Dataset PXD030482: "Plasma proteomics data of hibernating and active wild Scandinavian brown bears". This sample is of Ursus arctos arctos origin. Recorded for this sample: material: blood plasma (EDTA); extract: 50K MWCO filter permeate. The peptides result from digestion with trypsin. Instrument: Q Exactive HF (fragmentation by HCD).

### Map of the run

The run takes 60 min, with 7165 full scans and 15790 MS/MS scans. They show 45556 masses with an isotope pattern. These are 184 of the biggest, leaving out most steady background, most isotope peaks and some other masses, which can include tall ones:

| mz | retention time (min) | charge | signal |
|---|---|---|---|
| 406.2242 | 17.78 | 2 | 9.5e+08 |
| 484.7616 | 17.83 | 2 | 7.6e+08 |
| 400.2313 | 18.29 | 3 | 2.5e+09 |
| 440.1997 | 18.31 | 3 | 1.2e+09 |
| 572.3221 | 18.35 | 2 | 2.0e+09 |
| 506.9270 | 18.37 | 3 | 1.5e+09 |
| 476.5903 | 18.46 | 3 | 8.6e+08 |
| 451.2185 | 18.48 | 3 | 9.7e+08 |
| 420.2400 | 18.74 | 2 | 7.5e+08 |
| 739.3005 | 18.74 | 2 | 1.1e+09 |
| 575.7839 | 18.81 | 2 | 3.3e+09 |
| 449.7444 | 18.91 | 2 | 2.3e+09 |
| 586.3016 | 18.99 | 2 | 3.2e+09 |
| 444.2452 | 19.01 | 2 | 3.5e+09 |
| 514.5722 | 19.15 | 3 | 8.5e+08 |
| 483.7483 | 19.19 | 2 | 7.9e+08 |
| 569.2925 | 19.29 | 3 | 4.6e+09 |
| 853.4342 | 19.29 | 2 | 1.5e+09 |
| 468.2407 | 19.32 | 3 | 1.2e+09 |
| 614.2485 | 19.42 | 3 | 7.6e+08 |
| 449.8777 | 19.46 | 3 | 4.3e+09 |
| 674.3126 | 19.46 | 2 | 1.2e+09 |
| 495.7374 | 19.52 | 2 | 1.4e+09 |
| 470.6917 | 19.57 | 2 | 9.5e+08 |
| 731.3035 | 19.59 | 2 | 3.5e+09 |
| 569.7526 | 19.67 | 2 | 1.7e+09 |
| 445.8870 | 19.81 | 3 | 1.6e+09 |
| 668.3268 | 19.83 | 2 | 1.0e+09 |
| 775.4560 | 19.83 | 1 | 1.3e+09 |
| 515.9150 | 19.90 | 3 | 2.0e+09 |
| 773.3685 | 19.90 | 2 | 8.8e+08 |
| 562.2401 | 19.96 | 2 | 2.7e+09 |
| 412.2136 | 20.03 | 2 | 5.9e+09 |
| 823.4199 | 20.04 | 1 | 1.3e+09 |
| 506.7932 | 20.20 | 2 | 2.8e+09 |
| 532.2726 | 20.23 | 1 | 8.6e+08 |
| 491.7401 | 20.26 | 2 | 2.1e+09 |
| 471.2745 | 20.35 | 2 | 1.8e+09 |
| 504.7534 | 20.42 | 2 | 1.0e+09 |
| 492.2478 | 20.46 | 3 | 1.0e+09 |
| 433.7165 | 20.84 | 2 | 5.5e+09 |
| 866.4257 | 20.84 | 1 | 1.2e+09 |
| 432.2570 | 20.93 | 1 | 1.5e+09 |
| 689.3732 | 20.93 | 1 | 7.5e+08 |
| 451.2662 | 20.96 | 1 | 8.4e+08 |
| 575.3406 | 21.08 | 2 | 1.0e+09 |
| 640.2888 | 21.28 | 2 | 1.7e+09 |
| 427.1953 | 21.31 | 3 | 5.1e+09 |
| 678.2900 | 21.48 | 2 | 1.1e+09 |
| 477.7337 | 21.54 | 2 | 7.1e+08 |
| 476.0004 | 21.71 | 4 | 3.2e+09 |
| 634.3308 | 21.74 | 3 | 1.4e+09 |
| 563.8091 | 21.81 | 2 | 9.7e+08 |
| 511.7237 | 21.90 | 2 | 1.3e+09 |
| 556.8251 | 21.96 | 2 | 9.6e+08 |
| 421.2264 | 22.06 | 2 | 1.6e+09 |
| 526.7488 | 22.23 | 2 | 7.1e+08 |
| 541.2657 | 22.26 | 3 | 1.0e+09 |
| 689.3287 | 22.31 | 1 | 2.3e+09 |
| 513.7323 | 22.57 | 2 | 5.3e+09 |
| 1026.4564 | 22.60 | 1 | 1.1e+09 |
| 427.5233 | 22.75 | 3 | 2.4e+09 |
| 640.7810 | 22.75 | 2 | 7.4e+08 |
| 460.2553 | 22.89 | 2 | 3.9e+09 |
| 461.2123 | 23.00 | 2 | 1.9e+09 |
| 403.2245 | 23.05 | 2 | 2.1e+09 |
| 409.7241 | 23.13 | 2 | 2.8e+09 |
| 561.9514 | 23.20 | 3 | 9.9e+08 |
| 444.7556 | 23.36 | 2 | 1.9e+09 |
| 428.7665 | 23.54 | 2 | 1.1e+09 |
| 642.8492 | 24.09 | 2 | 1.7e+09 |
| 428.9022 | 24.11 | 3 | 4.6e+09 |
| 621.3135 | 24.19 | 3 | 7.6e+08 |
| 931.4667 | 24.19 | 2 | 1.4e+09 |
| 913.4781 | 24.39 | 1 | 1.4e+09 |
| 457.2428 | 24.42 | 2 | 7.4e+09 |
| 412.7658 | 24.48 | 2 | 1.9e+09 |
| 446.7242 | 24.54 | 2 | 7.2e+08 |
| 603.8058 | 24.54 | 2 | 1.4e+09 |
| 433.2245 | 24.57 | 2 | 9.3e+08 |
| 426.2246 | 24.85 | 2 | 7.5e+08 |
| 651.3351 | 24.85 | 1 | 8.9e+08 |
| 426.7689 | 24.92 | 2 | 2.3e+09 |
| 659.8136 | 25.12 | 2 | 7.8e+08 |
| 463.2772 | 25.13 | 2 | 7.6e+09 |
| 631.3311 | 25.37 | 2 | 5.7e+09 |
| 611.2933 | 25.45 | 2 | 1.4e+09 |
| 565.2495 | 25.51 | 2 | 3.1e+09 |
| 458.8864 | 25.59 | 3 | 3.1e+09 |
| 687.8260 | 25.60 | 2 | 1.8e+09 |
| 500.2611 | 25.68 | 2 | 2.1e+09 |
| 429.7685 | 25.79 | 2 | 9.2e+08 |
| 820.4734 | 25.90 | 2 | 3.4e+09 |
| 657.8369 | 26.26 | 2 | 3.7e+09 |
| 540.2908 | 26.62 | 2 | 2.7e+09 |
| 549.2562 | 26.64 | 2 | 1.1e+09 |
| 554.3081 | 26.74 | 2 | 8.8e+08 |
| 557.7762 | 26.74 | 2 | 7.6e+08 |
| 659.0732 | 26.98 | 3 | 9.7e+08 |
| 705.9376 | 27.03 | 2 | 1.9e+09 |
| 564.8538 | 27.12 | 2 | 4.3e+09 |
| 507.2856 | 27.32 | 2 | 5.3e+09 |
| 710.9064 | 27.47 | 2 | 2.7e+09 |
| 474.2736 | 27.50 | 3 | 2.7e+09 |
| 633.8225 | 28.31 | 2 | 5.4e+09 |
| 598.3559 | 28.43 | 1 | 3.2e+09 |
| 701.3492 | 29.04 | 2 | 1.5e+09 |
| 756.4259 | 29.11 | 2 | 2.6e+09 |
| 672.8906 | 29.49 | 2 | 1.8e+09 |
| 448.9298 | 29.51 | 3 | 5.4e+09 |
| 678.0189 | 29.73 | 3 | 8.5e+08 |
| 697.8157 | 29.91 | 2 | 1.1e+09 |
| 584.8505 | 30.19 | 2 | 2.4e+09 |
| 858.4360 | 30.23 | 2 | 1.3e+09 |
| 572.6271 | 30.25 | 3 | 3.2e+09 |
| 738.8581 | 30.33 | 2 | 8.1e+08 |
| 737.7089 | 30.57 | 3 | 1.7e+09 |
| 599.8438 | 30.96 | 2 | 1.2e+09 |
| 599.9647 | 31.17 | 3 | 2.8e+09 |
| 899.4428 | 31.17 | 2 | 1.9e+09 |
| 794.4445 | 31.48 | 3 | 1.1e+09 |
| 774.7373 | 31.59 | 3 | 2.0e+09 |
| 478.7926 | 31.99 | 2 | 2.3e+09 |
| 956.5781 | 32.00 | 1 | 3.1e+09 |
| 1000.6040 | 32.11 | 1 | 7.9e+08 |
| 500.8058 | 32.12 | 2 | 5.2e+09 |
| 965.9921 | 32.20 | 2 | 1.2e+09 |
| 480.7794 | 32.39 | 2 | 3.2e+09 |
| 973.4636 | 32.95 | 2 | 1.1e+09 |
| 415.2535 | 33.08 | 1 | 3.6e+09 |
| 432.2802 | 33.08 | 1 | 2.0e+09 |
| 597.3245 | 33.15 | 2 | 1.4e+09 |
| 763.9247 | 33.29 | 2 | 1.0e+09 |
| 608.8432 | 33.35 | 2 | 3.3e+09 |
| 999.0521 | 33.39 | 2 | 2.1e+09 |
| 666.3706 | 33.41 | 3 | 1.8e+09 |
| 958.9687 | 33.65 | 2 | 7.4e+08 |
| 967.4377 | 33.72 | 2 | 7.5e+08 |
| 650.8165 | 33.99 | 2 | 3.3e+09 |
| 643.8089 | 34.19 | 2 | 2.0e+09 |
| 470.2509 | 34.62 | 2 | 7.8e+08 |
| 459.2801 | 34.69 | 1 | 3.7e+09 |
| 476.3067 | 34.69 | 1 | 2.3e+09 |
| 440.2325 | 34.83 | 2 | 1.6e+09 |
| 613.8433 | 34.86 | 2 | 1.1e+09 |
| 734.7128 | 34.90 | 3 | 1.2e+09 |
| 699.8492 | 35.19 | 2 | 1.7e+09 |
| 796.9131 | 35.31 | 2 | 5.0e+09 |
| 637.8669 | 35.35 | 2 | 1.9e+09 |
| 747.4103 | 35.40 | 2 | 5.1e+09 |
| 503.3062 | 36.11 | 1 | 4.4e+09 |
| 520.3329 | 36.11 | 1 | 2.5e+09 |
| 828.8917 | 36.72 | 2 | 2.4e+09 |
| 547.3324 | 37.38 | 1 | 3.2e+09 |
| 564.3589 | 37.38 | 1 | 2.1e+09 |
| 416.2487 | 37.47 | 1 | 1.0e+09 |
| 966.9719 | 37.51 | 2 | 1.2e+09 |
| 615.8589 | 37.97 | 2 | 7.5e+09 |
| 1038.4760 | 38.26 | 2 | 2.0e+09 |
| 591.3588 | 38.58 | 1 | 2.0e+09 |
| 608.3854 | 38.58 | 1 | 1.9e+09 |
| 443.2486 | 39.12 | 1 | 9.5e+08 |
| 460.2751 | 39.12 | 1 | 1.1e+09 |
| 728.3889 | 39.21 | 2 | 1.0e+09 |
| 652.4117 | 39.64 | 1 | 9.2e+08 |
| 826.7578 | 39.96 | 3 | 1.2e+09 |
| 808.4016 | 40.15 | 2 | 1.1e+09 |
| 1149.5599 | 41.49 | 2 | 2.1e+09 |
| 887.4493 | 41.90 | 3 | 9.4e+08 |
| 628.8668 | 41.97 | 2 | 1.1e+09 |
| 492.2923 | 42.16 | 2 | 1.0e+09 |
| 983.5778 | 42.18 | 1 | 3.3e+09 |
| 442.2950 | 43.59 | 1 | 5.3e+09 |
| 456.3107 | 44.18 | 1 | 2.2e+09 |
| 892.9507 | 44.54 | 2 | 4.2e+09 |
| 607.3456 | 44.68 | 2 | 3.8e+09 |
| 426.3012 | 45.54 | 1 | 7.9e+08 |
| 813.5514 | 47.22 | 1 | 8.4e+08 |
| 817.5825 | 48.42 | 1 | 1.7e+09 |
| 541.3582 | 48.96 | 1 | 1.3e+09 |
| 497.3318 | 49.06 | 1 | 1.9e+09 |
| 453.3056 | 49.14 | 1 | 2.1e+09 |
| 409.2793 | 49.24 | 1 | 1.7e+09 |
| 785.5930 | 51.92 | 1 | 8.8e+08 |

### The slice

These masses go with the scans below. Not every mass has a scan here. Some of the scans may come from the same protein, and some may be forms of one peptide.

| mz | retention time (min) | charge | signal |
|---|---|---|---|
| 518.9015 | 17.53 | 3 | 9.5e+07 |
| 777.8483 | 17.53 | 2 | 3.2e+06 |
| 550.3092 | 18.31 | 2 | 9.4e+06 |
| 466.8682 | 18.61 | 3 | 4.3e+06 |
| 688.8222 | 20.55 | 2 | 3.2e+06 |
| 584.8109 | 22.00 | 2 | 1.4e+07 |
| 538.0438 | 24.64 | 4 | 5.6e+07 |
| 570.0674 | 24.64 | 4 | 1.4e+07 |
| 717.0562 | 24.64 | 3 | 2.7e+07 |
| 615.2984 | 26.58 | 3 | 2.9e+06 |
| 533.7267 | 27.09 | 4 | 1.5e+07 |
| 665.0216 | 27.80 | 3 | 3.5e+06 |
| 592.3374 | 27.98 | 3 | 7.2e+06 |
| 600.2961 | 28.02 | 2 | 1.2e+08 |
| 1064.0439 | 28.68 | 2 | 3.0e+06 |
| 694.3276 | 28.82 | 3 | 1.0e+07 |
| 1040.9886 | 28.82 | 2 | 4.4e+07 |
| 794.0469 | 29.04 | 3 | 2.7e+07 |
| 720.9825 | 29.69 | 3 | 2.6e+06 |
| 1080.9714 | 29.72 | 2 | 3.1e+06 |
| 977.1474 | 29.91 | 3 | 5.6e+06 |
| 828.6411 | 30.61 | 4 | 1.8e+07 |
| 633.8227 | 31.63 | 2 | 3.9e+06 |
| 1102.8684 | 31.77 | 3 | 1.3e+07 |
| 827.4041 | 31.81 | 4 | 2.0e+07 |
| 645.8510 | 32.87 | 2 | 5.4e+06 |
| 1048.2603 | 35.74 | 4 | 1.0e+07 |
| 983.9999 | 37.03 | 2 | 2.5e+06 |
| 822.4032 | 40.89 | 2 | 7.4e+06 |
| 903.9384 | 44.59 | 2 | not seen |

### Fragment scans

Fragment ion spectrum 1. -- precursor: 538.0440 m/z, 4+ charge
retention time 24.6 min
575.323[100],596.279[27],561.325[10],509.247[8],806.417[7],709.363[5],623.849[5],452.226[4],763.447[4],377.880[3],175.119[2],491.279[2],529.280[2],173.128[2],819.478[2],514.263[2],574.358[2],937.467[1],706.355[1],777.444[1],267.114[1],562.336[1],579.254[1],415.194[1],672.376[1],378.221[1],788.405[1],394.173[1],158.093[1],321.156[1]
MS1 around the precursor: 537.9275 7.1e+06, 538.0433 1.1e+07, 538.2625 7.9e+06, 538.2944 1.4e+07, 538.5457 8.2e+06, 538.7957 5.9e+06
Likeliest peptide: REEVPTLRPAPPPISGGGYR
Assignment confidence: secure, 99%
Other candidates: none found
From: Fibrinogen beta chain (FGB, A0A8M1FDK5, Ursus maritimus)
Assignments: y1 175.119, y4 452.226, y5 509.247, y6 596.279, y7 709.363, y8 806.417, b3 415.194, b4 514.263, b8²⁺ 491.279, b10²⁺ 575.323, b11²⁺ 623.849, b12²⁺ 672.376, b14²⁺ 777.444, y1-NH3 158.093, y2-NH3 321.156, y6-NH3 579.254, y8-H2O 788.405

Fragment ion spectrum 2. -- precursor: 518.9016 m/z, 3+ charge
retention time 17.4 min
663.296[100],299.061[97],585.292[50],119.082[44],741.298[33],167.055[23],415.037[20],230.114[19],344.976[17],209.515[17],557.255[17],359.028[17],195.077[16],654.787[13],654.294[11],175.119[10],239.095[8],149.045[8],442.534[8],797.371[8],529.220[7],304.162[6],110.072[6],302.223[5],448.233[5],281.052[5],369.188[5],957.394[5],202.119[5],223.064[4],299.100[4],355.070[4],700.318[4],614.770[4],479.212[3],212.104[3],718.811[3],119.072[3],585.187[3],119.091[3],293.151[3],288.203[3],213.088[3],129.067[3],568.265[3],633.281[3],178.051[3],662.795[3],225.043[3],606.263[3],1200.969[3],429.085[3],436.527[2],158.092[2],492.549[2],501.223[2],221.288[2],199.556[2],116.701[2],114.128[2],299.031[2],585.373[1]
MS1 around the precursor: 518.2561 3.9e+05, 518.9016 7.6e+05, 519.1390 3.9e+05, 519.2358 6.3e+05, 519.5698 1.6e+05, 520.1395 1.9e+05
Likeliest peptide: TQPDRC(+57.02)PDHC(+57.02)LR
Assignment confidence: secure, 99%
Other candidates: none found
From: Apolipoprotein A-II (APOA2, A0A384CVS6, Ursus maritimus)
Assignments: y1 175.119, y2 288.203, y3 448.233, y4 585.292, y4²⁺ 293.151, y5 700.318, y6 797.371, y7 957.394, y8²⁺ 557.255, y9²⁺ 614.770, y10²⁺ 663.296, y10³⁺ 442.534, b2 230.114, y1-NH3 158.092, y4-NH3 568.265, y10-H2O²⁺ 654.294, y10-NH3²⁺ 654.787, y11-NH3²⁺ 718.811, b2-H2O 212.104, b2-NH3 213.088, b6-NH3 741.298, a2 202.119, int PDR 369.188, int PDRC(+57.02) 529.220, Imm-H 110.072

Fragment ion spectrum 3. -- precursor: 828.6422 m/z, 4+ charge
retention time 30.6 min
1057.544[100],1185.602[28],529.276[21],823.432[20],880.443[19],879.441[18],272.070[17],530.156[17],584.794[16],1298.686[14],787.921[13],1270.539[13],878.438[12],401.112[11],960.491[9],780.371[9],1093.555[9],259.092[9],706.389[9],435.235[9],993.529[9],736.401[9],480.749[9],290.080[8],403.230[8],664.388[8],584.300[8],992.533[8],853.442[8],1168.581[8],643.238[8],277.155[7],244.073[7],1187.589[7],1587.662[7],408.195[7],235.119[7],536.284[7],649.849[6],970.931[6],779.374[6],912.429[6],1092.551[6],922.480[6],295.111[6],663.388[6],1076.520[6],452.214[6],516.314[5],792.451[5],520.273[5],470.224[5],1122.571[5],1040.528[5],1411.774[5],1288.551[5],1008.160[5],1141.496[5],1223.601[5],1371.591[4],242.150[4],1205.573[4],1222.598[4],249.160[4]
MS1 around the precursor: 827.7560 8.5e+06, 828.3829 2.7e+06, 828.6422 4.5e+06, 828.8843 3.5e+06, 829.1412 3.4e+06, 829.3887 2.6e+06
Likeliest peptide: EC(+57.02)EEIIRN(+0.98)GGETSEMYLIQPHSSITPYR selected as M+1
Assignment confidence: probable, 90%
Other candidates: none found
From: Fibrinogen beta chain (FGB, A0A8M1FDK5, Ursus maritimus)
Assignments: y3 435.235, y4 536.284, y6 736.401, y7 823.432, y8 960.491, y8²⁺ 480.749, y9 1057.544, y9²⁺ 529.276, y10 1185.602, y11 1298.686, y11²⁺ 649.849, y12 1411.774, y12²⁺ 706.389, y13²⁺ 787.921, y14²⁺ 853.442, y18²⁺ 1076.520, b2 290.080, b11 1288.551, y9-H2O²⁺ 520.273, y10-NH3 1168.581, y10-H2O²⁺ 584.300, y10-NH3²⁺ 584.794, b2-H2O 272.070, b3-H2O 401.112, b4-H2O 530.156, b5-H2O 643.238, b7-H2O 912.429, b10-H2O 1141.496, b11-H2O 1270.539, b12-H2O 1371.591, b14-H2O 1587.662, int PH 235.119, int IQ 242.150, int YL-CO 249.160, int EE 259.092, int YL 277.155, int MY 295.111, int MYL 408.195

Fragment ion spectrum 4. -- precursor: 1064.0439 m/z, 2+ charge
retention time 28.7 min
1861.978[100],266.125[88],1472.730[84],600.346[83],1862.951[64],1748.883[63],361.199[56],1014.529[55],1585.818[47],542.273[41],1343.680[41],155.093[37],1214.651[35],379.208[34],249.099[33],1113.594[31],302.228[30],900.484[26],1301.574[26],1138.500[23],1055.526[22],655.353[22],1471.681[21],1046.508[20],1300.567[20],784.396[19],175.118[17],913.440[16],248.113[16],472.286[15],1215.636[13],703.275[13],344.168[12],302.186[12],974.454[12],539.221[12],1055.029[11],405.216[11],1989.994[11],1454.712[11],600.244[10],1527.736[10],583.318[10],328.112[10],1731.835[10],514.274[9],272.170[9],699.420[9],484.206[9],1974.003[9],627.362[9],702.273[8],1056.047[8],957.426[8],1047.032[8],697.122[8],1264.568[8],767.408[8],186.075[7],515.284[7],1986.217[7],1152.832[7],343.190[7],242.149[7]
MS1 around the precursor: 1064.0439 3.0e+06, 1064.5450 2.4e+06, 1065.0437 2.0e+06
Likeliest peptide: HQLYIEETVNSNVPTNLR
Assignment confidence: secure, 99%
Other candidates: none found
From: Fibrinogen beta chain (FGB, A0A8M1FDK5, Ursus maritimus)
Assignments: y1 175.118, y5 600.346, y6 699.420, y8 900.484, y9 1014.529, y10 1113.594, y11 1214.651, y12 1343.680, y13 1472.730, y14 1585.818, y15 1748.883, y16 1861.978, y17 1989.994, b2 266.125, b3 379.208, b4 542.273, b5 655.353, b6 784.396, b7 913.440, b13 1527.736, y5-NH3 583.318, y13-H2O 1454.712, y15-NH3 1731.835, b2-H2O 248.113, b2-NH3 249.099, b3-H2O 361.199, a4 514.274, a5 627.362, prec-H2O²⁺ 1055.029, prec-NH3²⁺ 1055.526, int QL 242.149

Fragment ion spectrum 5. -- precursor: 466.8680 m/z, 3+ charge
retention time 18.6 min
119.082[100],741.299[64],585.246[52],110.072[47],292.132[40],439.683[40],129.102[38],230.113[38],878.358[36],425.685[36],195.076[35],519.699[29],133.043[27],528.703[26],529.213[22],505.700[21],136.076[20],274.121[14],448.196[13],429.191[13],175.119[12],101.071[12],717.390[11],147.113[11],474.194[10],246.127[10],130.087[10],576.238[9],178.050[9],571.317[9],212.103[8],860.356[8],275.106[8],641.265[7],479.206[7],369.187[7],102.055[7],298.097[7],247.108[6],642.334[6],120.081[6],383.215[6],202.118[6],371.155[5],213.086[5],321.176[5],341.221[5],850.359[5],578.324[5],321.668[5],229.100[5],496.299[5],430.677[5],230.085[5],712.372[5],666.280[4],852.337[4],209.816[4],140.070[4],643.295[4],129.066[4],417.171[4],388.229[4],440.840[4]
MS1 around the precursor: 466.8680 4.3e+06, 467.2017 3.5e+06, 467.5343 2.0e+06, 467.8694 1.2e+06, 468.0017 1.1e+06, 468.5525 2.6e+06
Compared with scan 2, the neutral mass is about 156.10 Da lighter. The peaks in common include that scan's b2. Shifted by that mass, divided by the ion's charge: scan 2's y3 to 292.132 (y2 here), y4 to 429.191 (y3 here), y6 to 641.265 (y5 here), y8²⁺ to 479.206 (y7²⁺ here), y10²⁺ to 585.246 (y9²⁺ here).
Likeliest peptide: TQPDRC(+57.02)PDHC(+57.02)L
Assignment confidence: secure, 99%
Other candidates: none found
From: Apolipoprotein A-II (APOA2, A0A384CVS6, Ursus maritimus)
Assignments: y2 292.132, y3 429.191, y5 641.265, y7²⁺ 479.206, y9²⁺ 585.246, b2 230.113, y2-H2O 274.121, y9-H2O²⁺ 576.238, b2-H2O 212.103, b2-NH3 213.086, b6-NH3 741.299, b6-NH3²⁺ 371.155, a2 202.118, int PDR 369.187, Imm-Q 101.071, Imm-H 110.072, Imm-C(cam) 133.043

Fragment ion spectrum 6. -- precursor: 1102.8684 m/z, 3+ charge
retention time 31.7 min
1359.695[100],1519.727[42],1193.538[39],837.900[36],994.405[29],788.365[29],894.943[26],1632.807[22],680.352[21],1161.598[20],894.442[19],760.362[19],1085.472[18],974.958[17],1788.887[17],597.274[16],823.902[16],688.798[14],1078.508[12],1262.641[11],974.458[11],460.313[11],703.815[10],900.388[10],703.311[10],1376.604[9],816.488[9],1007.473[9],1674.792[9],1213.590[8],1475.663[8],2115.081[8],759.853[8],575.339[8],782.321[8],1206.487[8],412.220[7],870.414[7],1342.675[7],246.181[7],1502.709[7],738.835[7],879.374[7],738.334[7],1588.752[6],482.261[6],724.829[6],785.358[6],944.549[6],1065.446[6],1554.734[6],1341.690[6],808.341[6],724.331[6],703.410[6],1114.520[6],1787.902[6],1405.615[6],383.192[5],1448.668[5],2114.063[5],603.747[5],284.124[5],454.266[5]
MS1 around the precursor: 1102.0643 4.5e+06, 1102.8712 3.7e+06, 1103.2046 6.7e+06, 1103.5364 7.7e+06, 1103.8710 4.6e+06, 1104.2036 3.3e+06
Likeliest peptide: KAPDAGGC(+57.02)LHADPDLGVLC(+57.02)PTGC(+57.02)QLQDTLVK
Assignment confidence: secure, 99%
Other candidates: none found
From: Fibrinogen beta chain (FGB, A0A8M1FDK5, Ursus maritimus)
Assignments: y2 246.181, y4 460.313, y5 575.339, y7 816.488, y8 944.549, y10 1161.598, y11 1262.641, y12 1359.695, y12²⁺ 680.352, y13 1519.727, y13²⁺ 760.362, y14 1632.807, y16 1788.887, y19 2114.063, b4 412.220, b9 870.414, b10 1007.473, b11 1078.508, b12 1193.538, b12²⁺ 597.274, b14 1405.615, b14²⁺ 703.311, b15²⁺ 759.853, b16²⁺ 788.365, b17 1674.792, b17²⁺ 837.900, b18²⁺ 894.442, b19²⁺ 974.458, y12-H2O 1341.690, y12-NH3 1342.675, y13-NH3 1502.709, int APD 284.124, int PDLG 383.192, int PDLGV 482.261, b14²⁺ isotope 703.815, b18²⁺ isotope 894.943, b19²⁺ isotope 974.958, y19 isotope 2115.081

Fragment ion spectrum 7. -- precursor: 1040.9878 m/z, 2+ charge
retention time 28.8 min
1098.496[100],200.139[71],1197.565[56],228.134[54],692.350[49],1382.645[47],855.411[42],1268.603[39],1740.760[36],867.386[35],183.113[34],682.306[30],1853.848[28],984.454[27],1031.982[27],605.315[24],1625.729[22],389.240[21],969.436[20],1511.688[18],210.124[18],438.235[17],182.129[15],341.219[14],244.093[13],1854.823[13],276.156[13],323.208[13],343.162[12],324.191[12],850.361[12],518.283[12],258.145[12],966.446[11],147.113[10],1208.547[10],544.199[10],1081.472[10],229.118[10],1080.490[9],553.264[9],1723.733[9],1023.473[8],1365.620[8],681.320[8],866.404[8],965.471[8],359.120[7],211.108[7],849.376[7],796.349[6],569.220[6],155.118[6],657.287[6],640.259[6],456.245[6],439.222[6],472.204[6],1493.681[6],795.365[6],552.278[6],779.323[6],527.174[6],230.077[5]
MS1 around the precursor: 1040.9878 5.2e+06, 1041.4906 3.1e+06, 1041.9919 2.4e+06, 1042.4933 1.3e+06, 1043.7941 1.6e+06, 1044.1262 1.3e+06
Likeliest peptide: QVIDNENAVNEYSSELEK
Assignment confidence: secure, 99%
Other candidates: none found
From: Fibrinogen beta chain (FGB, A0A8M1FDK5, Ursus maritimus)
Assignments: y1 147.113, y2 276.156, y3 389.240, y4 518.283, y5 605.315, y6 692.350, y7 855.411, y8 984.454, y9 1098.496, y10 1197.565, y11 1268.603, y12 1382.645, y13 1511.688, y14 1625.729, y15 1740.760, y16 1853.848, b2 228.134, b3 341.219, b4 456.245, y2-H2O 258.145, y9-NH3 1081.472, y12-NH3 1365.620, y13-H2O 1493.681, y15-NH3 1723.733, b2-H2O 210.124, b2-NH3 211.108, b3-H2O 323.208, b3-NH3 324.191, b4-H2O 438.235, b4-NH3 439.222, b5-H2O 552.278, b5-NH3 553.264, b6-H2O 681.320, b6-NH3 682.306, b7-H2O 795.365, b7-NH3 796.349, b8-H2O 866.404, b8-NH3 867.386, b9-H2O 965.471, b9-NH3 966.446, b10-NH3 1080.490, b11-H2O 1208.547, a2 200.139, prec-H2O²⁺ 1031.982, int ID 229.118, int DN 230.077, int NE 244.093, int IDN 343.162, int DNE 359.120, int IDNE 472.204

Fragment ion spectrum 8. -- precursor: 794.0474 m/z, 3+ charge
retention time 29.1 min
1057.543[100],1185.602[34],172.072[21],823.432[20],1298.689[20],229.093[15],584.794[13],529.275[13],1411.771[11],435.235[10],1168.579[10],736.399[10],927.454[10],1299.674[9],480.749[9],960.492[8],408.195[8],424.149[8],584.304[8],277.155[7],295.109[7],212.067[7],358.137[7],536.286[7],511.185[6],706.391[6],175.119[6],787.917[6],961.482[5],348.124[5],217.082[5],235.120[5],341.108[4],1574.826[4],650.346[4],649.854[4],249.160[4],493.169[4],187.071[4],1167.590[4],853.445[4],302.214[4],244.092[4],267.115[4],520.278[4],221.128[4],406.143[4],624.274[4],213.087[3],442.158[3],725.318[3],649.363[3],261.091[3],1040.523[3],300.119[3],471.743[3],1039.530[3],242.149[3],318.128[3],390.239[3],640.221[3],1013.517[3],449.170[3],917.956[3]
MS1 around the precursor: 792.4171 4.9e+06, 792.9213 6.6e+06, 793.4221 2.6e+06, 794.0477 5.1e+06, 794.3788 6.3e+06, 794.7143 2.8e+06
Likeliest peptide: NGGETSEMYLIQPHSSITPYR
Assignment confidence: secure, 99%
Other candidates: none found
From: Fibrinogen beta chain (FGB, A0A8M1FDK5, Ursus maritimus)
Assignments: y1 175.119, y3 435.235, y4 536.286, y5 649.363, y6 736.399, y7 823.432, y8 960.492, y8²⁺ 480.749, y9 1057.543, y9²⁺ 529.275, y10 1185.602, y11 1298.689, y12 1411.771, y12²⁺ 706.391, y13 1574.826, y13²⁺ 787.917, y14²⁺ 853.445, y15²⁺ 917.956, y16²⁺ 961.482, b2 172.072, b3 229.093, b4 358.137, y8-H2O²⁺ 471.743, y9-H2O 1039.530, y9-NH3 1040.523, y10-H2O 1167.590, y10-NH3 1168.579, y10-H2O²⁺ 584.304, y10-NH3²⁺ 584.794, b3-NH3 212.067, b4-NH3 341.108, b5-NH3 442.158, int GE 187.071, int SE 217.082, int PH 235.120, int IQ 242.149, int GGE 244.092, int YL-CO 249.160, int EM 261.091, int MY-CO 267.115, int YL 277.155, int MY 295.109, int ETS-H2O 300.119, int ETS 318.128, int SEM 348.124, int YLI 390.239, int MYL 408.195, int TSEM 449.170, int SEMY 511.185

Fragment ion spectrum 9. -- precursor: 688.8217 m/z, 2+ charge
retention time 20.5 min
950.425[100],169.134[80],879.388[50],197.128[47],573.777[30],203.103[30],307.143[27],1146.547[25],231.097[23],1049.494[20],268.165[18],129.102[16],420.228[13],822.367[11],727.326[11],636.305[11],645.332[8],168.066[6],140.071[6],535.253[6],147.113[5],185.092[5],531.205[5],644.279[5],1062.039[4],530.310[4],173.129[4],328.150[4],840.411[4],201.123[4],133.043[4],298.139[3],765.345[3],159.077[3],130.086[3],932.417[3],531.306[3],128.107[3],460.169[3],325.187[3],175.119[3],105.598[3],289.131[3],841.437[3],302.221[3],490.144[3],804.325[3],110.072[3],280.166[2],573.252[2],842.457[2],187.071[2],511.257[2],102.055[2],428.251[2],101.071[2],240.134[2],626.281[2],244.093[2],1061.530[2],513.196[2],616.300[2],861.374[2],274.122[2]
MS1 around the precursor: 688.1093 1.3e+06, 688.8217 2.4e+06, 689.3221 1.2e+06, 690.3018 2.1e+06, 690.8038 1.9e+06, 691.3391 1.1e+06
Likeliest peptide: TEPVAGGETDIC(+57.02)K
Assignment confidence: secure, 99%
Other candidates: none found
From: Collagen alpha-3(VI) chain (COL6A3, A0A452R4B2, Ursus americanus)
Assignments: y1 147.113, y2 307.143, y3 420.228, y4 535.253, y5 636.305, y6 765.345, y7 822.367, y8 879.388, y9 950.425, y10 1049.494, y11 1146.547, y11²⁺ 573.777, b2 231.097, b3 328.150, y1-H2O 129.102, y1-NH3 130.086, y2-H2O 289.131, y8-H2O 861.374, y9-H2O 932.417, a2 203.103, int GE-CO 159.077, int PV-CO 169.134, int GE 187.071, int PV 197.128, int GGE 244.093, int PVA 268.165, int IC(+57.02) 274.122, int PVAG 325.187, Imm-E 102.055, Imm-C(cam) 133.043

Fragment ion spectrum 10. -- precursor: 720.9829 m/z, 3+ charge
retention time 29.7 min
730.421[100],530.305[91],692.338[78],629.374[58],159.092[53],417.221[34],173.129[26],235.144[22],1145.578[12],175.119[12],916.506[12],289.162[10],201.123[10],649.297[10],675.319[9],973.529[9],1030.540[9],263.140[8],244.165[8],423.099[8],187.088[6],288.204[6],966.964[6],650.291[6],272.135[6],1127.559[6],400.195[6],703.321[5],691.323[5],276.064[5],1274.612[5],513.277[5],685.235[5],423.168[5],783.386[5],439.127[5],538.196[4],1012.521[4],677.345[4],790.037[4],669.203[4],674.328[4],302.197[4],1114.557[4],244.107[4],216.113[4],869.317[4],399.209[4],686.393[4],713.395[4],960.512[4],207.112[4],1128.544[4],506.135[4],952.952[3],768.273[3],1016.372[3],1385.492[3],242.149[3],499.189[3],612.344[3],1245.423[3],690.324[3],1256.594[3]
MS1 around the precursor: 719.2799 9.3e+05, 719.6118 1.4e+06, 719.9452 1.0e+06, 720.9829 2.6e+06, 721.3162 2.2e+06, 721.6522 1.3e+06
Likeliest peptide: VYC(+57.02)DM(+15.99)TTEN(+0.98)GGWTVIQNR
Assignment confidence: secure, 99%
Other candidates: none found
From: Fibrinogen beta chain (FGB, A0A8M1FDK5, Ursus maritimus)
Assignments: y1 175.119, y2 289.162, y3 417.221, y4 530.305, y5 629.374, y6 730.421, y7 916.506, y8 973.529, y9 1030.540, y10 1145.578, y11 1274.612, b2 263.140, b3 423.168, b4 538.196, b5 685.235, b8 1016.372, y2-NH3 272.135, y3-H2O 399.209, y3-NH3 400.195, y4-NH3 513.277, y5-NH3 612.344, y6-NH3 713.395, y10-H2O 1127.559, y10-NH3 1128.544, y11-H2O 1256.594, b6-H2O 768.273, b7-H2O 869.317, a2 235.144, int TV-CO 173.129, int TV 201.123, int GW-CO 216.113, int IQ 242.149, int GW 244.107, int C(+57.02)D 276.064, int C(+57.02)DM(+15.99) 423.099, int YC(+57.02)D 439.127, Imm-W 159.092

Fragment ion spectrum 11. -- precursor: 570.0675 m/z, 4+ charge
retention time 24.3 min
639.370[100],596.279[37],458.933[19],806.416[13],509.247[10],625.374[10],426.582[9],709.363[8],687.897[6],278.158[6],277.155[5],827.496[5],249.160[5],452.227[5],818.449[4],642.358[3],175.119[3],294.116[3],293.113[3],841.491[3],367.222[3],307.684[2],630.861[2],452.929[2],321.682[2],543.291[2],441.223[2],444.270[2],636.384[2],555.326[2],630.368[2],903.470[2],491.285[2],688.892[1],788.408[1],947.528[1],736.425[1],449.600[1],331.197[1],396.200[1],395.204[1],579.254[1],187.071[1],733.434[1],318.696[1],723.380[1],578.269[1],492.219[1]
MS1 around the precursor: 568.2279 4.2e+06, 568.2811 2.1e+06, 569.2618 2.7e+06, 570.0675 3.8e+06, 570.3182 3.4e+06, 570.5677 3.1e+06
Compared with scan 1, the neutral mass is about 128.09 Da heavier. The peaks in common include scan 1's y1, y4, y5, y6, y7 and y8. Shifted by that mass, divided by the ion's charge: that scan's b3 to 543.291 (b4 here), b4 to 642.358 (b5 here), b8²⁺ to 555.326 (b9²⁺ here), b10²⁺ to 639.370 (b11²⁺ here), b11²⁺ to 687.897 (b12²⁺ here).
Likeliest peptide: KREEVPTLRPAPPPISGGGYR
Assignment confidence: secure, 99%
Other candidates: none found
From: Fibrinogen beta chain (FGB, A0A8M1FDK5, Ursus maritimus)
Assignments: y1 175.119, y3 395.204, y4 452.227, y5 509.247, y6 596.279, y7 709.363, y8 806.416, y9 903.470, y16²⁺ 818.449, b4 543.291, b5 642.358, b5²⁺ 321.682, b9²⁺ 555.326, b11²⁺ 639.370, b11³⁺ 426.582, b12²⁺ 687.897, b12³⁺ 458.933, b13²⁺ 736.425, b13³⁺ 491.285, b15²⁺ 841.491, y5-NH3 492.219, y6-H2O 578.269, y6-NH3 579.254, y8-H2O 788.408, b11-H2O²⁺ 630.368, b11-NH3²⁺ 630.861, int PTLRPA 636.384

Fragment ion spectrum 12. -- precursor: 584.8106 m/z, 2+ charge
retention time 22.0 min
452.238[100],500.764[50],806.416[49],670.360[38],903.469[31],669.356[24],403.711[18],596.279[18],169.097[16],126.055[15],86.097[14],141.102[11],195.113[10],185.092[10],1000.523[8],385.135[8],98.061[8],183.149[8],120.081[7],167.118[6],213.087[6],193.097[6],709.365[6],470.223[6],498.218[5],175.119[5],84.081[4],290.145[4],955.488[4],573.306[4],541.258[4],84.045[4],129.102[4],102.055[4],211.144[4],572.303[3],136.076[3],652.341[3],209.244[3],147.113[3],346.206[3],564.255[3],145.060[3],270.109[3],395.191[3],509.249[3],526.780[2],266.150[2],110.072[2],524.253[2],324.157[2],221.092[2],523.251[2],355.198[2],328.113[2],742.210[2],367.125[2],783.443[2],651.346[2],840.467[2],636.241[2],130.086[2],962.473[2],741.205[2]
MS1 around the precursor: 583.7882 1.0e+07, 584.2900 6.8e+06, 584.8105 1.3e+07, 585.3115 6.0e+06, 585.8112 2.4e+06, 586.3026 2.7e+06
Relative to scan 1, the neutral mass is about 980.54 Da lighter. Shared peaks include that scan's y1, y5, y6, y7 and y8.
Likeliest peptide: PAPPPISGGGYR
Assignment confidence: secure, 99%
Other candidates: none found
From: Fibrinogen beta chain (FGB, A0A8M1FDK5, Ursus maritimus)
Assignments: y1 175.119, y5 509.249, y6 596.279, y7 709.365, y8 806.416, y8²⁺ 403.711, y9 903.469, y9²⁺ 452.238, y10 1000.523, y10²⁺ 500.764, b2 169.097, b3 266.150, a2 141.102, int SG 145.060, int PP-CO 167.118, int PI-CO 183.149, int GY-CO 193.097, int PP 195.113, int PI 211.144, int GY 221.092, int PISG 355.198, Imm-L/I 86.097, Imm-Y 136.076

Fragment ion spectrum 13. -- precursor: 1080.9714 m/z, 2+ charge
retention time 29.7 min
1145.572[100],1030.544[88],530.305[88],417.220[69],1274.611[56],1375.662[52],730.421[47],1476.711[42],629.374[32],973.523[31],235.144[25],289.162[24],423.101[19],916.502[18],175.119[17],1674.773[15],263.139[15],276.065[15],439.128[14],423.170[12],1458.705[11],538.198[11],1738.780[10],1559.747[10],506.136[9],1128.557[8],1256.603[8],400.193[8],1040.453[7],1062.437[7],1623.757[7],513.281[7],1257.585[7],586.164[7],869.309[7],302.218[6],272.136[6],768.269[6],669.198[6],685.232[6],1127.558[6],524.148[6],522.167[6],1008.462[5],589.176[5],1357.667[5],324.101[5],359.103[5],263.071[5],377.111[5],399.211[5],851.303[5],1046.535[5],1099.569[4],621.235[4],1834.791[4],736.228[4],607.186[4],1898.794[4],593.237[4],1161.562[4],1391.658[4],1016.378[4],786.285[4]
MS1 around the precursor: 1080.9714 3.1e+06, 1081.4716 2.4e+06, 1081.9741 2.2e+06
Same neutral mass as scan 10, at another charge and at about the same time. Shared peaks include scan 10's y4, y5, y6, y7, y8, y9, y10 and y11.
Likeliest peptide: VYC(+57.02)DM(+15.99)TTEN(+0.98)GGWTVIQNR
Assignment confidence: secure, 99%
Other candidates: none found
From: Fibrinogen beta chain (FGB, A0A8M1FDK5, Ursus maritimus)
Assignments: y1 175.119, y2 289.162, y3 417.220, y4 530.305, y5 629.374, y6 730.421, y7 916.502, y8 973.523, y9 1030.544, y10 1145.572, y11 1274.611, y12 1375.662, y13 1476.711, y14 1623.757, y15 1738.780, y16 1898.794, b2 263.139, b3 423.170, b4 538.198, b5 685.232, b6 786.285, b8 1016.378, y2-NH3 272.136, y3-H2O 399.211, y3-NH3 400.193, y4-NH3 513.281, y10-H2O 1127.558, y11-H2O 1256.603, y11-NH3 1257.585, y13-H2O 1458.705, y14-CH4SO 1559.747, y15-CH4SO 1674.773, b5-CH4SO 621.235, b6-H2O 768.269, a2 235.144, int DM(+15.99) 263.071, int C(+57.02)D 276.065, int YC(+57.02) 324.101, int C(+57.02)DM(+15.99) 423.101, int YC(+57.02)D 439.128, int C(+57.02)DM(+15.99)T 524.148, int YC(+57.02)DM(+15.99) 586.164

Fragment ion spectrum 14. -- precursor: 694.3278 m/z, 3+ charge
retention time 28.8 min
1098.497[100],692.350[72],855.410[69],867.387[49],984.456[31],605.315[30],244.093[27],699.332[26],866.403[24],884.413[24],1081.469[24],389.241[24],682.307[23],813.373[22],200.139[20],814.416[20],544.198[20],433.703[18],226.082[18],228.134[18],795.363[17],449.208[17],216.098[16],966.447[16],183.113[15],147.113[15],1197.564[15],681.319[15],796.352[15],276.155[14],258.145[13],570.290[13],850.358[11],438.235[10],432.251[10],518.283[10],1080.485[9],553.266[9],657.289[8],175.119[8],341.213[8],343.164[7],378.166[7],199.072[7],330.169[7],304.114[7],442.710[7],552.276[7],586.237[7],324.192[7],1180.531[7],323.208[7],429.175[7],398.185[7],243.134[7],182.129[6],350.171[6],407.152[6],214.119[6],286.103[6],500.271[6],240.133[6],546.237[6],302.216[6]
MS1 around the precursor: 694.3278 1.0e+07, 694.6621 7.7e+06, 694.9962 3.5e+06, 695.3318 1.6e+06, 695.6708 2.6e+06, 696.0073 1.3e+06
Same neutral mass as scan 7, at another charge and at about the same time. Recurring here: that scan's y3, y4, y5, y6, y7, y8, y9 and y10.
Likeliest peptide: QVIDNENAVNEYSSELEK
Assignment confidence: secure, 99%
Other candidates: none found
From: Fibrinogen beta chain (FGB, A0A8M1FDK5, Ursus maritimus)
Assignments: y1 147.113, y2 276.155, y3 389.241, y4 518.283, y5 605.315, y6 692.350, y7 855.410, y8 984.456, y9 1098.497, y10 1197.564, b2 228.134, b5 570.290, b6 699.332, b7 813.373, b8 884.413, y2-H2O 258.145, y4-H2O 500.271, y9-NH3 1081.469, y10-NH3 1180.531, b3-H2O 323.208, b3-NH3 324.192, b4-H2O 438.235, b5-H2O 552.276, b5-NH3 553.266, b6-H2O 681.319, b6-NH3 682.307, b7-H2O 795.363, b7-NH3 796.352, b8-H2O 866.403, b8-NH3 867.387, b9-NH3 966.447, a2 200.139, int VN 214.119, int NE-CO 216.098, int NE-H2O 226.082, int EL 243.134, int NE 244.093, int SSE-H2O 286.103, int SSE 304.114, int SEL 330.169, int IDN 343.164, int NENA 429.175

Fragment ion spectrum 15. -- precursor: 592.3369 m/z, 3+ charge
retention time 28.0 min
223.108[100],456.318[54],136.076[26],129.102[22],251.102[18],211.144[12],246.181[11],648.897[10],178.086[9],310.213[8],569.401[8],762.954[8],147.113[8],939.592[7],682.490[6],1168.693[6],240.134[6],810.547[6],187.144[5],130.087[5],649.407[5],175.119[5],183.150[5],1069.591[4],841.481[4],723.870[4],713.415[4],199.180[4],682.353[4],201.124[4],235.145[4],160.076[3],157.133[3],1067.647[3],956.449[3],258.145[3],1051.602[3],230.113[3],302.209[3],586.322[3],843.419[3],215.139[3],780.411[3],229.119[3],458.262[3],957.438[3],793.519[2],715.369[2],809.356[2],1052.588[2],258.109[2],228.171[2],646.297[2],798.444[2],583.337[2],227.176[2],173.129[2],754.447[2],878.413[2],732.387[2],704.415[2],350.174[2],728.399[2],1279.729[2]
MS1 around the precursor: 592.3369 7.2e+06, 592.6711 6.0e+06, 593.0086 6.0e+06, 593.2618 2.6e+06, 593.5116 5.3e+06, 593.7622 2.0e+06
Likeliest peptide: SYVEKTQEQLIPLVK
Assignment confidence: secure, 99%
Other candidates: none found
From: Apolipoprotein A-II (APOA2, A0A384CVS6, Ursus maritimus)
Assignments: y1 147.113, y2 246.181, y4 456.318, y5 569.401, y6 682.490, y7 810.547, y8 939.592, y9 1067.647, y10 1168.693, y11²⁺ 648.897, y12²⁺ 713.415, y13²⁺ 762.954, b2 251.102, b3 350.174, y1-H2O 129.102, y1-NH3 130.087, y2-H2O 228.171, y7-NH3 793.519, y12-H2O²⁺ 704.415, y13-NH3²⁺ 754.447, a2 223.108, int IP-CO 183.150, int LI-CO 199.180, int VE-CO 201.124, int IP 211.144, int LI 227.176, int VE 229.119, int TQ 230.113, int EK-H2O 240.134, int QE 258.109, int EK 258.145, int PLV 310.213, int VEKT 458.262, Imm-Y 136.076

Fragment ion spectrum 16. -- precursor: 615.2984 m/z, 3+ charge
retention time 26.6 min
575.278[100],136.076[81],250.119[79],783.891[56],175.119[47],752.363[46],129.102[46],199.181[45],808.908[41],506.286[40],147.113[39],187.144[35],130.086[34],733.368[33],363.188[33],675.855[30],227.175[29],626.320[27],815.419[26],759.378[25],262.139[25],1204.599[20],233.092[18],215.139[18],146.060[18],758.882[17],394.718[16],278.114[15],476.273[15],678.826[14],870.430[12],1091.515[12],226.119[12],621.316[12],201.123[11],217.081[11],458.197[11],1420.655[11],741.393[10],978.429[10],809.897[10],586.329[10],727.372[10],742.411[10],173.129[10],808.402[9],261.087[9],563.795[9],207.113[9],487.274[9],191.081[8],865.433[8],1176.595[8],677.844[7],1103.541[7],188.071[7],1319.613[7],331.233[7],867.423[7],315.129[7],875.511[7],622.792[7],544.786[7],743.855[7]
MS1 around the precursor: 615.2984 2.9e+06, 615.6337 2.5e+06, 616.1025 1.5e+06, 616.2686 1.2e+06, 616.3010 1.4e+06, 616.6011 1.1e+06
Likeliest peptide: NYTDVYDRNNLLTDK
Assignment confidence: secure, 99%
Other candidates: none found
From: Guanine deaminase (GDA, A0A384C2W3, Ursus maritimus)
Assignments: y1 147.113, y2 262.139, y3 363.188, y4 476.273, y8²⁺ 487.274, y9²⁺ 544.786, y10²⁺ 626.320, y11²⁺ 675.855, y12²⁺ 733.368, y13²⁺ 783.891, b2 278.114, y1-H2O 129.102, y1-NH3 130.086, b2-NH3 261.087, a2 250.119, Imm-Y 136.076

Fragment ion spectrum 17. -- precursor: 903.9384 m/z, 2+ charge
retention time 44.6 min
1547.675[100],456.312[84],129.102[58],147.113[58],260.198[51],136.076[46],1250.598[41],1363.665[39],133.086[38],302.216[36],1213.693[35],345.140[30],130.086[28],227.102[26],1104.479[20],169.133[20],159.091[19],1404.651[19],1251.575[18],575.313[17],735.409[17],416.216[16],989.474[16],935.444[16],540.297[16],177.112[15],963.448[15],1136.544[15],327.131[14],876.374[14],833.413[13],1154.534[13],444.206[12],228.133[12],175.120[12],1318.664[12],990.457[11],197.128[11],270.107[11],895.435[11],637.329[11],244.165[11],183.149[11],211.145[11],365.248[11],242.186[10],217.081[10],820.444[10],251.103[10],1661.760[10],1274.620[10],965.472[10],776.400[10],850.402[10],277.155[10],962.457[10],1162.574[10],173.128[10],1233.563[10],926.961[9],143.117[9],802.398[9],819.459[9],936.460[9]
Likeliest peptide: AGTDVINFLSNFMDLK, carrying a sodium ion in place of a proton (+21.982 Da) at an undetermined site
Assignment confidence: probable, 90%
Other candidates: none found
From: Apolipoprotein A-II (APOA2, A0A384CVS6, Ursus maritimus)
Assignments: y1 147.113, y2 260.198, y7 876.374, y8 989.474, y9 1136.544, y10 1250.598, y11 1363.665, b4 345.140, b5 444.206, b14 1547.675, y1-H2O 129.102, y1-NH3 130.086, y2-H2O 242.186, y10-NH3 1233.563, y14-NH3 1661.760, b4-H2O 327.131, a5 416.216, prec-NH3²⁺ 895.435

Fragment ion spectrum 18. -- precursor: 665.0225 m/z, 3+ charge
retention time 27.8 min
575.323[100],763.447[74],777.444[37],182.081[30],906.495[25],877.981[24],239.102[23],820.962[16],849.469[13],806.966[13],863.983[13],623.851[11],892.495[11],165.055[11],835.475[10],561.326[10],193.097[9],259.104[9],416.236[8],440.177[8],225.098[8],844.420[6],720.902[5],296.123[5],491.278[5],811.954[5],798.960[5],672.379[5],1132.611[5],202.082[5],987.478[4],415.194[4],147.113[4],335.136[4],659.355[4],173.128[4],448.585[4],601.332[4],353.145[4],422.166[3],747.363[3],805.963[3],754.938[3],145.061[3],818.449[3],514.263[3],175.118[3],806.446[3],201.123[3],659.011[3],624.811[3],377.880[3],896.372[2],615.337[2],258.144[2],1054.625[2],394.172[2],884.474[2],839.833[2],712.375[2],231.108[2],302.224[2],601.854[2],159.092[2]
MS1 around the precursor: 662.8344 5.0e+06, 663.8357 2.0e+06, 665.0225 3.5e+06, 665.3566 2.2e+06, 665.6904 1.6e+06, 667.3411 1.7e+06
Against scan 1, the neutral mass is about 156.10 Da lighter. Recurring here: scan 1's b3, b4, b8²⁺, b10²⁺, b11²⁺, b12²⁺ and b14²⁺. Moved by the same mass: that scan's y4 to 296.123 (y3 here), y5 to 353.145 (y4 here), y6 to 440.177 (y5 here).
Likeliest peptide: REEVPTLRPAPPPISGGGY
Assignment confidence: secure, 99%
Other candidates: none found
From: Fibrinogen beta chain (FGB, A0A8M1FDK5, Ursus maritimus)
Assignments: y1 182.081, y2 239.102, y3 296.123, y4 353.145, y5 440.177, y8 747.363, y9 844.420, b3 415.194, b4 514.263, b8²⁺ 491.278, b10²⁺ 575.323, b11²⁺ 623.851, b12²⁺ 672.379, b13²⁺ 720.902, b14²⁺ 777.444, b15²⁺ 820.962, b16²⁺ 849.469, b17²⁺ 877.981, b18²⁺ 906.495, y4-H2O 335.136, y5-H2O 422.166, b10-NH3 1132.611, b11-NH3²⁺ 615.337, b15-H2O²⁺ 811.954, int SG 145.061, int IS-CO 173.128, int IS 201.123, int SGG 202.082, int ISG 258.144, int SGGG 259.104

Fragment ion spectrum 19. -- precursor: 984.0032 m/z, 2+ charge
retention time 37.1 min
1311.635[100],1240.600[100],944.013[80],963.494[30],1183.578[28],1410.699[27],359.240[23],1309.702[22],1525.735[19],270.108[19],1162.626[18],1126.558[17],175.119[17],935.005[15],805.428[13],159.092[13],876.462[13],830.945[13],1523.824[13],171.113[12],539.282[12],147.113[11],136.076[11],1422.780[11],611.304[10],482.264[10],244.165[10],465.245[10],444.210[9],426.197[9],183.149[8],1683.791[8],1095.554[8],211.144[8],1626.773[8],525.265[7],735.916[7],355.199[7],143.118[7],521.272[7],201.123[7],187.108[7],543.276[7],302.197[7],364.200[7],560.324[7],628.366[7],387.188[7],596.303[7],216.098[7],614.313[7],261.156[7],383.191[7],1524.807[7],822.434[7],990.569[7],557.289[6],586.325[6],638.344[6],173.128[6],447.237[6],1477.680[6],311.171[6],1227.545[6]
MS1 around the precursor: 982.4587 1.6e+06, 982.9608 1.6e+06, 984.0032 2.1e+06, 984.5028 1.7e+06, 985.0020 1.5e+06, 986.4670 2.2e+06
Likeliest peptide: IGLGTDVAGGYSASMLDAIR
Assignment confidence: secure, 99%
Other candidates: none found
From: Guanine deaminase (GDA, A0A384C2W3, Ursus maritimus)
Assignments: y1 175.119, y3 359.240, y7 805.428, y8 876.462, y9 963.494, y10 1126.558, y11 1183.578, y12 1240.600, y13 1311.635, y14 1410.699, y15 1525.735, y16 1626.773, y17 1683.791, b2 171.113, b6 557.289, b6-H2O 539.282, a2 143.118, int LGTD 387.188, Imm-Y 136.076

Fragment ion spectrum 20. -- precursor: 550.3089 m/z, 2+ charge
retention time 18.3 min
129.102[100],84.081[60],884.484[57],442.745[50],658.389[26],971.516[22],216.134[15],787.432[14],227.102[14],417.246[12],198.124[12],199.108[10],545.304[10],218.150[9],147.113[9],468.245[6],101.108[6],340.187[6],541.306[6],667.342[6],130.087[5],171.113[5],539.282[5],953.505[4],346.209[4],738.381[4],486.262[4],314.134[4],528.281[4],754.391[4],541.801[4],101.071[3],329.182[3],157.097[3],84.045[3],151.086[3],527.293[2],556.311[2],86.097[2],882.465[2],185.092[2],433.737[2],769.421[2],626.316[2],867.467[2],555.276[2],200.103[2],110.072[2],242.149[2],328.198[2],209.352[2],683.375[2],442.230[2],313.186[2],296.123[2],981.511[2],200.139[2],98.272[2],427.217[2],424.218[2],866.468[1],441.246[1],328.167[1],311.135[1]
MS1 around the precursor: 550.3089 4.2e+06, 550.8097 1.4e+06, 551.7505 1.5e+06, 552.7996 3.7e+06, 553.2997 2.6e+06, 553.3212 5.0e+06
Likeliest peptide: KSPELQAQAK
Assignment confidence: secure, 99%
Other candidates: none found
From: Apolipoprotein A-II (APOA2, A0A384CVS6, Ursus maritimus)
Assignments: y1 147.113, y2 218.150, y3 346.209, y4 417.246, y5 545.304, y6 658.389, y7 787.432, y8 884.484, y8²⁺ 442.745, y9 971.516, y9²⁺ 486.262, b2 216.134, b3 313.186, b4 442.230, b6 683.375, b8 882.465, b9 953.505, y1-H2O 129.102, y1-NH3 130.087, y2-H2O 200.139, y3-H2O 328.198, y3-NH3 329.182, y5-NH3 528.281, y7-H2O 769.421, y8-H2O 866.468, y8-H2O²⁺ 433.737, b2-H2O 198.124, b2-NH3 199.108, b4-H2O 424.218, a1 101.108, prec-H2O²⁺ 541.306, prec-NH3²⁺ 541.801, int SP-CO 157.097, int SP 185.092, int QA 200.103, int PE 227.102, int LQ 242.149, int SPE-H2O 296.123, int SPE 314.134, int PEL 340.187, int SPEL 427.217, int LQAQ 441.246, int PELQ 468.245, int PELQA 539.282, int PELQAQ 667.342, Imm-E-H2O 84.045, Imm-K-NH3 84.081, Imm-L/I 86.097, Imm-Q 101.071

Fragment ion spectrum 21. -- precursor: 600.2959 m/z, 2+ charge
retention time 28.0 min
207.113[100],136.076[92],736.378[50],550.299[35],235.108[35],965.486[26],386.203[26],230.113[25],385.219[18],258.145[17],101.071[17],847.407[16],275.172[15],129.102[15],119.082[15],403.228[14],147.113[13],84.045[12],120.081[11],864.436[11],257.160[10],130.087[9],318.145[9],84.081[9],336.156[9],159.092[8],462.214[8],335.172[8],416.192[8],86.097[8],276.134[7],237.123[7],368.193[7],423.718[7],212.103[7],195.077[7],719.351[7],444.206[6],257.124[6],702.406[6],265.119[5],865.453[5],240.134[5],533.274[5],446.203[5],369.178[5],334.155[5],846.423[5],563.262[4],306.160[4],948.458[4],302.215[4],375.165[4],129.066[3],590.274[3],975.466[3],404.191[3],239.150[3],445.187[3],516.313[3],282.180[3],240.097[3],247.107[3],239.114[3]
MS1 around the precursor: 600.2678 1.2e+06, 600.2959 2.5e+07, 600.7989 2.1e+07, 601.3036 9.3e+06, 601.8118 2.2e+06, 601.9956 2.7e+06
Likeliest peptide: AYTQWFQQK
Assignment confidence: favoured, 75%
Other candidates: none found
Assignments: y1 147.113, y2 275.172, y3 403.228, y4 550.299, y5 736.378, y6 864.436, y7 965.486, b2 235.108, b3 336.156, y1-H2O 129.102, y1-NH3 130.087, y2-H2O 257.160, y2-NH3 258.145, y3-H2O 385.219, y3-NH3 386.203, y4-NH3 533.274, y5-NH3 719.351, y6-NH3 847.407, y7-NH3 948.458, b3-H2O 318.145, b4-H2O 446.203, a2 207.113, int TQ-H2O 212.103, int TQ 230.113, int YT-CO 237.123, int YT-H2O 247.107, int QQ 257.124, int YT 265.119, int FQ 276.134, int WF-CO 306.160, int WF 334.155, int FQQ 404.191, int TQW 416.192, int QWF 462.214, int TQWF 563.262, int QWFQ 590.274, Imm-Q-NH3 84.045, Imm-K-NH3 84.081, Imm-Q 101.071, Imm-F 120.081, Imm-Y 136.076, Imm-W 159.092

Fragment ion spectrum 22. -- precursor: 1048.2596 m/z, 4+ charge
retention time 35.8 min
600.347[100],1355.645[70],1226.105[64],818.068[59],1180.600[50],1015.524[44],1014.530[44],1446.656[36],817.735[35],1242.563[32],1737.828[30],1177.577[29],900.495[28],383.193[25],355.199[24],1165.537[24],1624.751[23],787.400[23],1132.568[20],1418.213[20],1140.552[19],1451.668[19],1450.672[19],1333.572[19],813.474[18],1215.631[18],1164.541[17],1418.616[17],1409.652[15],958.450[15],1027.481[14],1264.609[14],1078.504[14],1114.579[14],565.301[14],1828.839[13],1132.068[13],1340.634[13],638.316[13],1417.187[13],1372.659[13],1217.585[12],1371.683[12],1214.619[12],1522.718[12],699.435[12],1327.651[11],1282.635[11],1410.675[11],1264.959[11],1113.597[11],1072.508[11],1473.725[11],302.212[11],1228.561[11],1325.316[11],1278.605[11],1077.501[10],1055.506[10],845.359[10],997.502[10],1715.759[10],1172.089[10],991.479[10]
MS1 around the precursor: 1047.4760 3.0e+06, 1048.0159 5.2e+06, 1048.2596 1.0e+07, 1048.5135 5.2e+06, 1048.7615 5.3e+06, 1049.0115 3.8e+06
Likeliest peptide: QVIDNENAVNEYSSELEKHQLYIEETVN(+0.98)SNVPTNLR
Assignment confidence: uncertain, 55%
Other candidates: none found
From: Fibrinogen beta chain (FGB, A0A8M1FDK5, Ursus maritimus), if the peptide is right
Assignments: y5 600.347, y7 813.474, y8 900.495, y9 1015.524, y10 1114.579, y11 1215.631, y13 1473.725, y34⁴⁺ 991.479, b20²⁺ 1164.541, y9-H2O 997.502, y12-NH3 1327.651, b30-NH3²⁺ 1737.828

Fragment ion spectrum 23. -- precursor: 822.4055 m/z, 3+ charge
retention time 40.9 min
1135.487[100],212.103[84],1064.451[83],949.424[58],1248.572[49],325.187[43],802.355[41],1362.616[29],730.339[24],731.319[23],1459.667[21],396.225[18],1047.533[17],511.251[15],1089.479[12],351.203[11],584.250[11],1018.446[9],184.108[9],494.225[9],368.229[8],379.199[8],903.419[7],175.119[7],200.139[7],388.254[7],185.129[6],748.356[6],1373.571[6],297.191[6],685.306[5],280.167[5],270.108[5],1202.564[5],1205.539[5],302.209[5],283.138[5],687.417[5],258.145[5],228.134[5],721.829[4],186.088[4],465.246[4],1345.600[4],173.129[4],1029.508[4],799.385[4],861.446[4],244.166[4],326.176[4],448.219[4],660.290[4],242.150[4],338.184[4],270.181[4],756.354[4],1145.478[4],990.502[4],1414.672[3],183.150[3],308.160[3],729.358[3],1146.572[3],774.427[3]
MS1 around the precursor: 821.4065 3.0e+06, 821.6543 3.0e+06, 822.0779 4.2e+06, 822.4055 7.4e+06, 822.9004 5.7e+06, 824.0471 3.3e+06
Likeliest peptide: ASDSPIDLFSGDLVGDTSEAVIQK selected as M+1
Assignment confidence: uncertain, 55%
Other candidates: none found
From: Guanine deaminase (GDA, A0A384C2W3, Ursus maritimus), if the peptide is right
Assignments: y3 388.254, y4²⁺ 244.166, y6 687.417, y7 774.427, y9 990.502, y10 1047.533, b8 799.385, b12 1205.539, y2-NH3 258.145, y10-H2O 1029.508

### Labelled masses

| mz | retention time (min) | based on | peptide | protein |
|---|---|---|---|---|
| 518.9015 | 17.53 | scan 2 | TQPDRC(+57.02)PDHC(+57.02)LR | APOA2 |
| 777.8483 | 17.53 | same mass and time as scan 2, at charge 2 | TQPDRC(+57.02)PDHC(+57.02)LR | APOA2 |
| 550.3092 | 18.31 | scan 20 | KSPELQAQAK | APOA2 |
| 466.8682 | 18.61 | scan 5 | TQPDRC(+57.02)PDHC(+57.02)L | APOA2 |
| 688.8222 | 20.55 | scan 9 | TEPVAGGETDIC(+57.02)K | COL6A3 |
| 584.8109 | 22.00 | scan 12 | PAPPPISGGGYR | FGB |
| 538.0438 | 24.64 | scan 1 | REEVPTLRPAPPPISGGGYR | FGB |
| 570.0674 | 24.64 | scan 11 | KREEVPTLRPAPPPISGGGYR | FGB |
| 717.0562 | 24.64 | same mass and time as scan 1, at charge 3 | REEVPTLRPAPPPISGGGYR | FGB |
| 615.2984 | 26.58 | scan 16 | NYTDVYDRNNLLTDK | GDA |
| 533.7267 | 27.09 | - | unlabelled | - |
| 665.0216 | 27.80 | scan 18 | REEVPTLRPAPPPISGGGY | FGB |
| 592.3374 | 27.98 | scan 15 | SYVEKTQEQLIPLVK | APOA2 |
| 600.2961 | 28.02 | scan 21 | AYTQWFQQK (uncertain) | - |
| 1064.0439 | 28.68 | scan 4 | HQLYIEETVNSNVPTNLR | FGB |
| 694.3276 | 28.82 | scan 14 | QVIDNENAVNEYSSELEK | FGB |
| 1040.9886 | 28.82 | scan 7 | QVIDNENAVNEYSSELEK | FGB |
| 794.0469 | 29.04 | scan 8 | NGGETSEMYLIQPHSSITPYR | FGB |
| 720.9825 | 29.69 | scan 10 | VYC(+57.02)DM(+15.99)TTEN(+0.98)GGWTVIQNR | FGB |
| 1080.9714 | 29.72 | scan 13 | VYC(+57.02)DM(+15.99)TTEN(+0.98)GGWTVIQNR | FGB |
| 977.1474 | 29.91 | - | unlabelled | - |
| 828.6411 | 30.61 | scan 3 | EC(+57.02)EEIIRN(+0.98)GGETSEMYLIQPHSSITPYR selected as M+1 | FGB |
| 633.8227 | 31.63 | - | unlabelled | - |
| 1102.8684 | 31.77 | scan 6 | KAPDAGGC(+57.02)LHADPDLGVLC(+57.02)PTGC(+57.02)QLQDTLVK | FGB |
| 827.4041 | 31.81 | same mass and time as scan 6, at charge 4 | KAPDAGGC(+57.02)LHADPDLGVLC(+57.02)PTGC(+57.02)QLQDTLVK | FGB |
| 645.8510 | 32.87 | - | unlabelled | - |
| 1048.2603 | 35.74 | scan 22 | QVIDNENAVNEYSSELEKHQLYIEETVN(+0.98)SNVPTNLR (uncertain) | FGB, if the peptide is right |
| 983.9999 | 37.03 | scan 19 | IGLGTDVAGGYSASMLDAIR | GDA |
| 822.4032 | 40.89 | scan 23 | ASDSPIDLFSGDLVGDTSEAVIQK selected as M+1 (uncertain) | GDA, if the peptide is right |
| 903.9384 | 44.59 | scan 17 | AGTDVINFLSNFMDLK and a sodium ion in place of a proton (+21.982 Da), position not fixed by the fragments | APOA2 |

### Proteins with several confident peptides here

- Scans 1, 3, 4, 6, 7, 8, 10, 11, 12, 13, 14 and 18: 10 peptides of Fibrinogen beta chain (FGB, A0A8M1FDK5, Ursus maritimus). These scans cover residues 133-153, 169-199, 242-277 and 321-366 of its 572 residues. Scan 22 may belong here too.
- Scans 2, 5, 15, 17 and 20: 5 peptides of Apolipoprotein A-II (APOA2, A0A384CVS6, Ursus maritimus). These scans cover residues 53-77 and 79-106 of its 111 residues.
- Scans 16 and 19: 2 peptides of Guanine deaminase (GDA, A0A384C2W3, Ursus maritimus). These scans cover residues 260-274 and 325-344 of its 454 residues. Scan 23 may belong here too.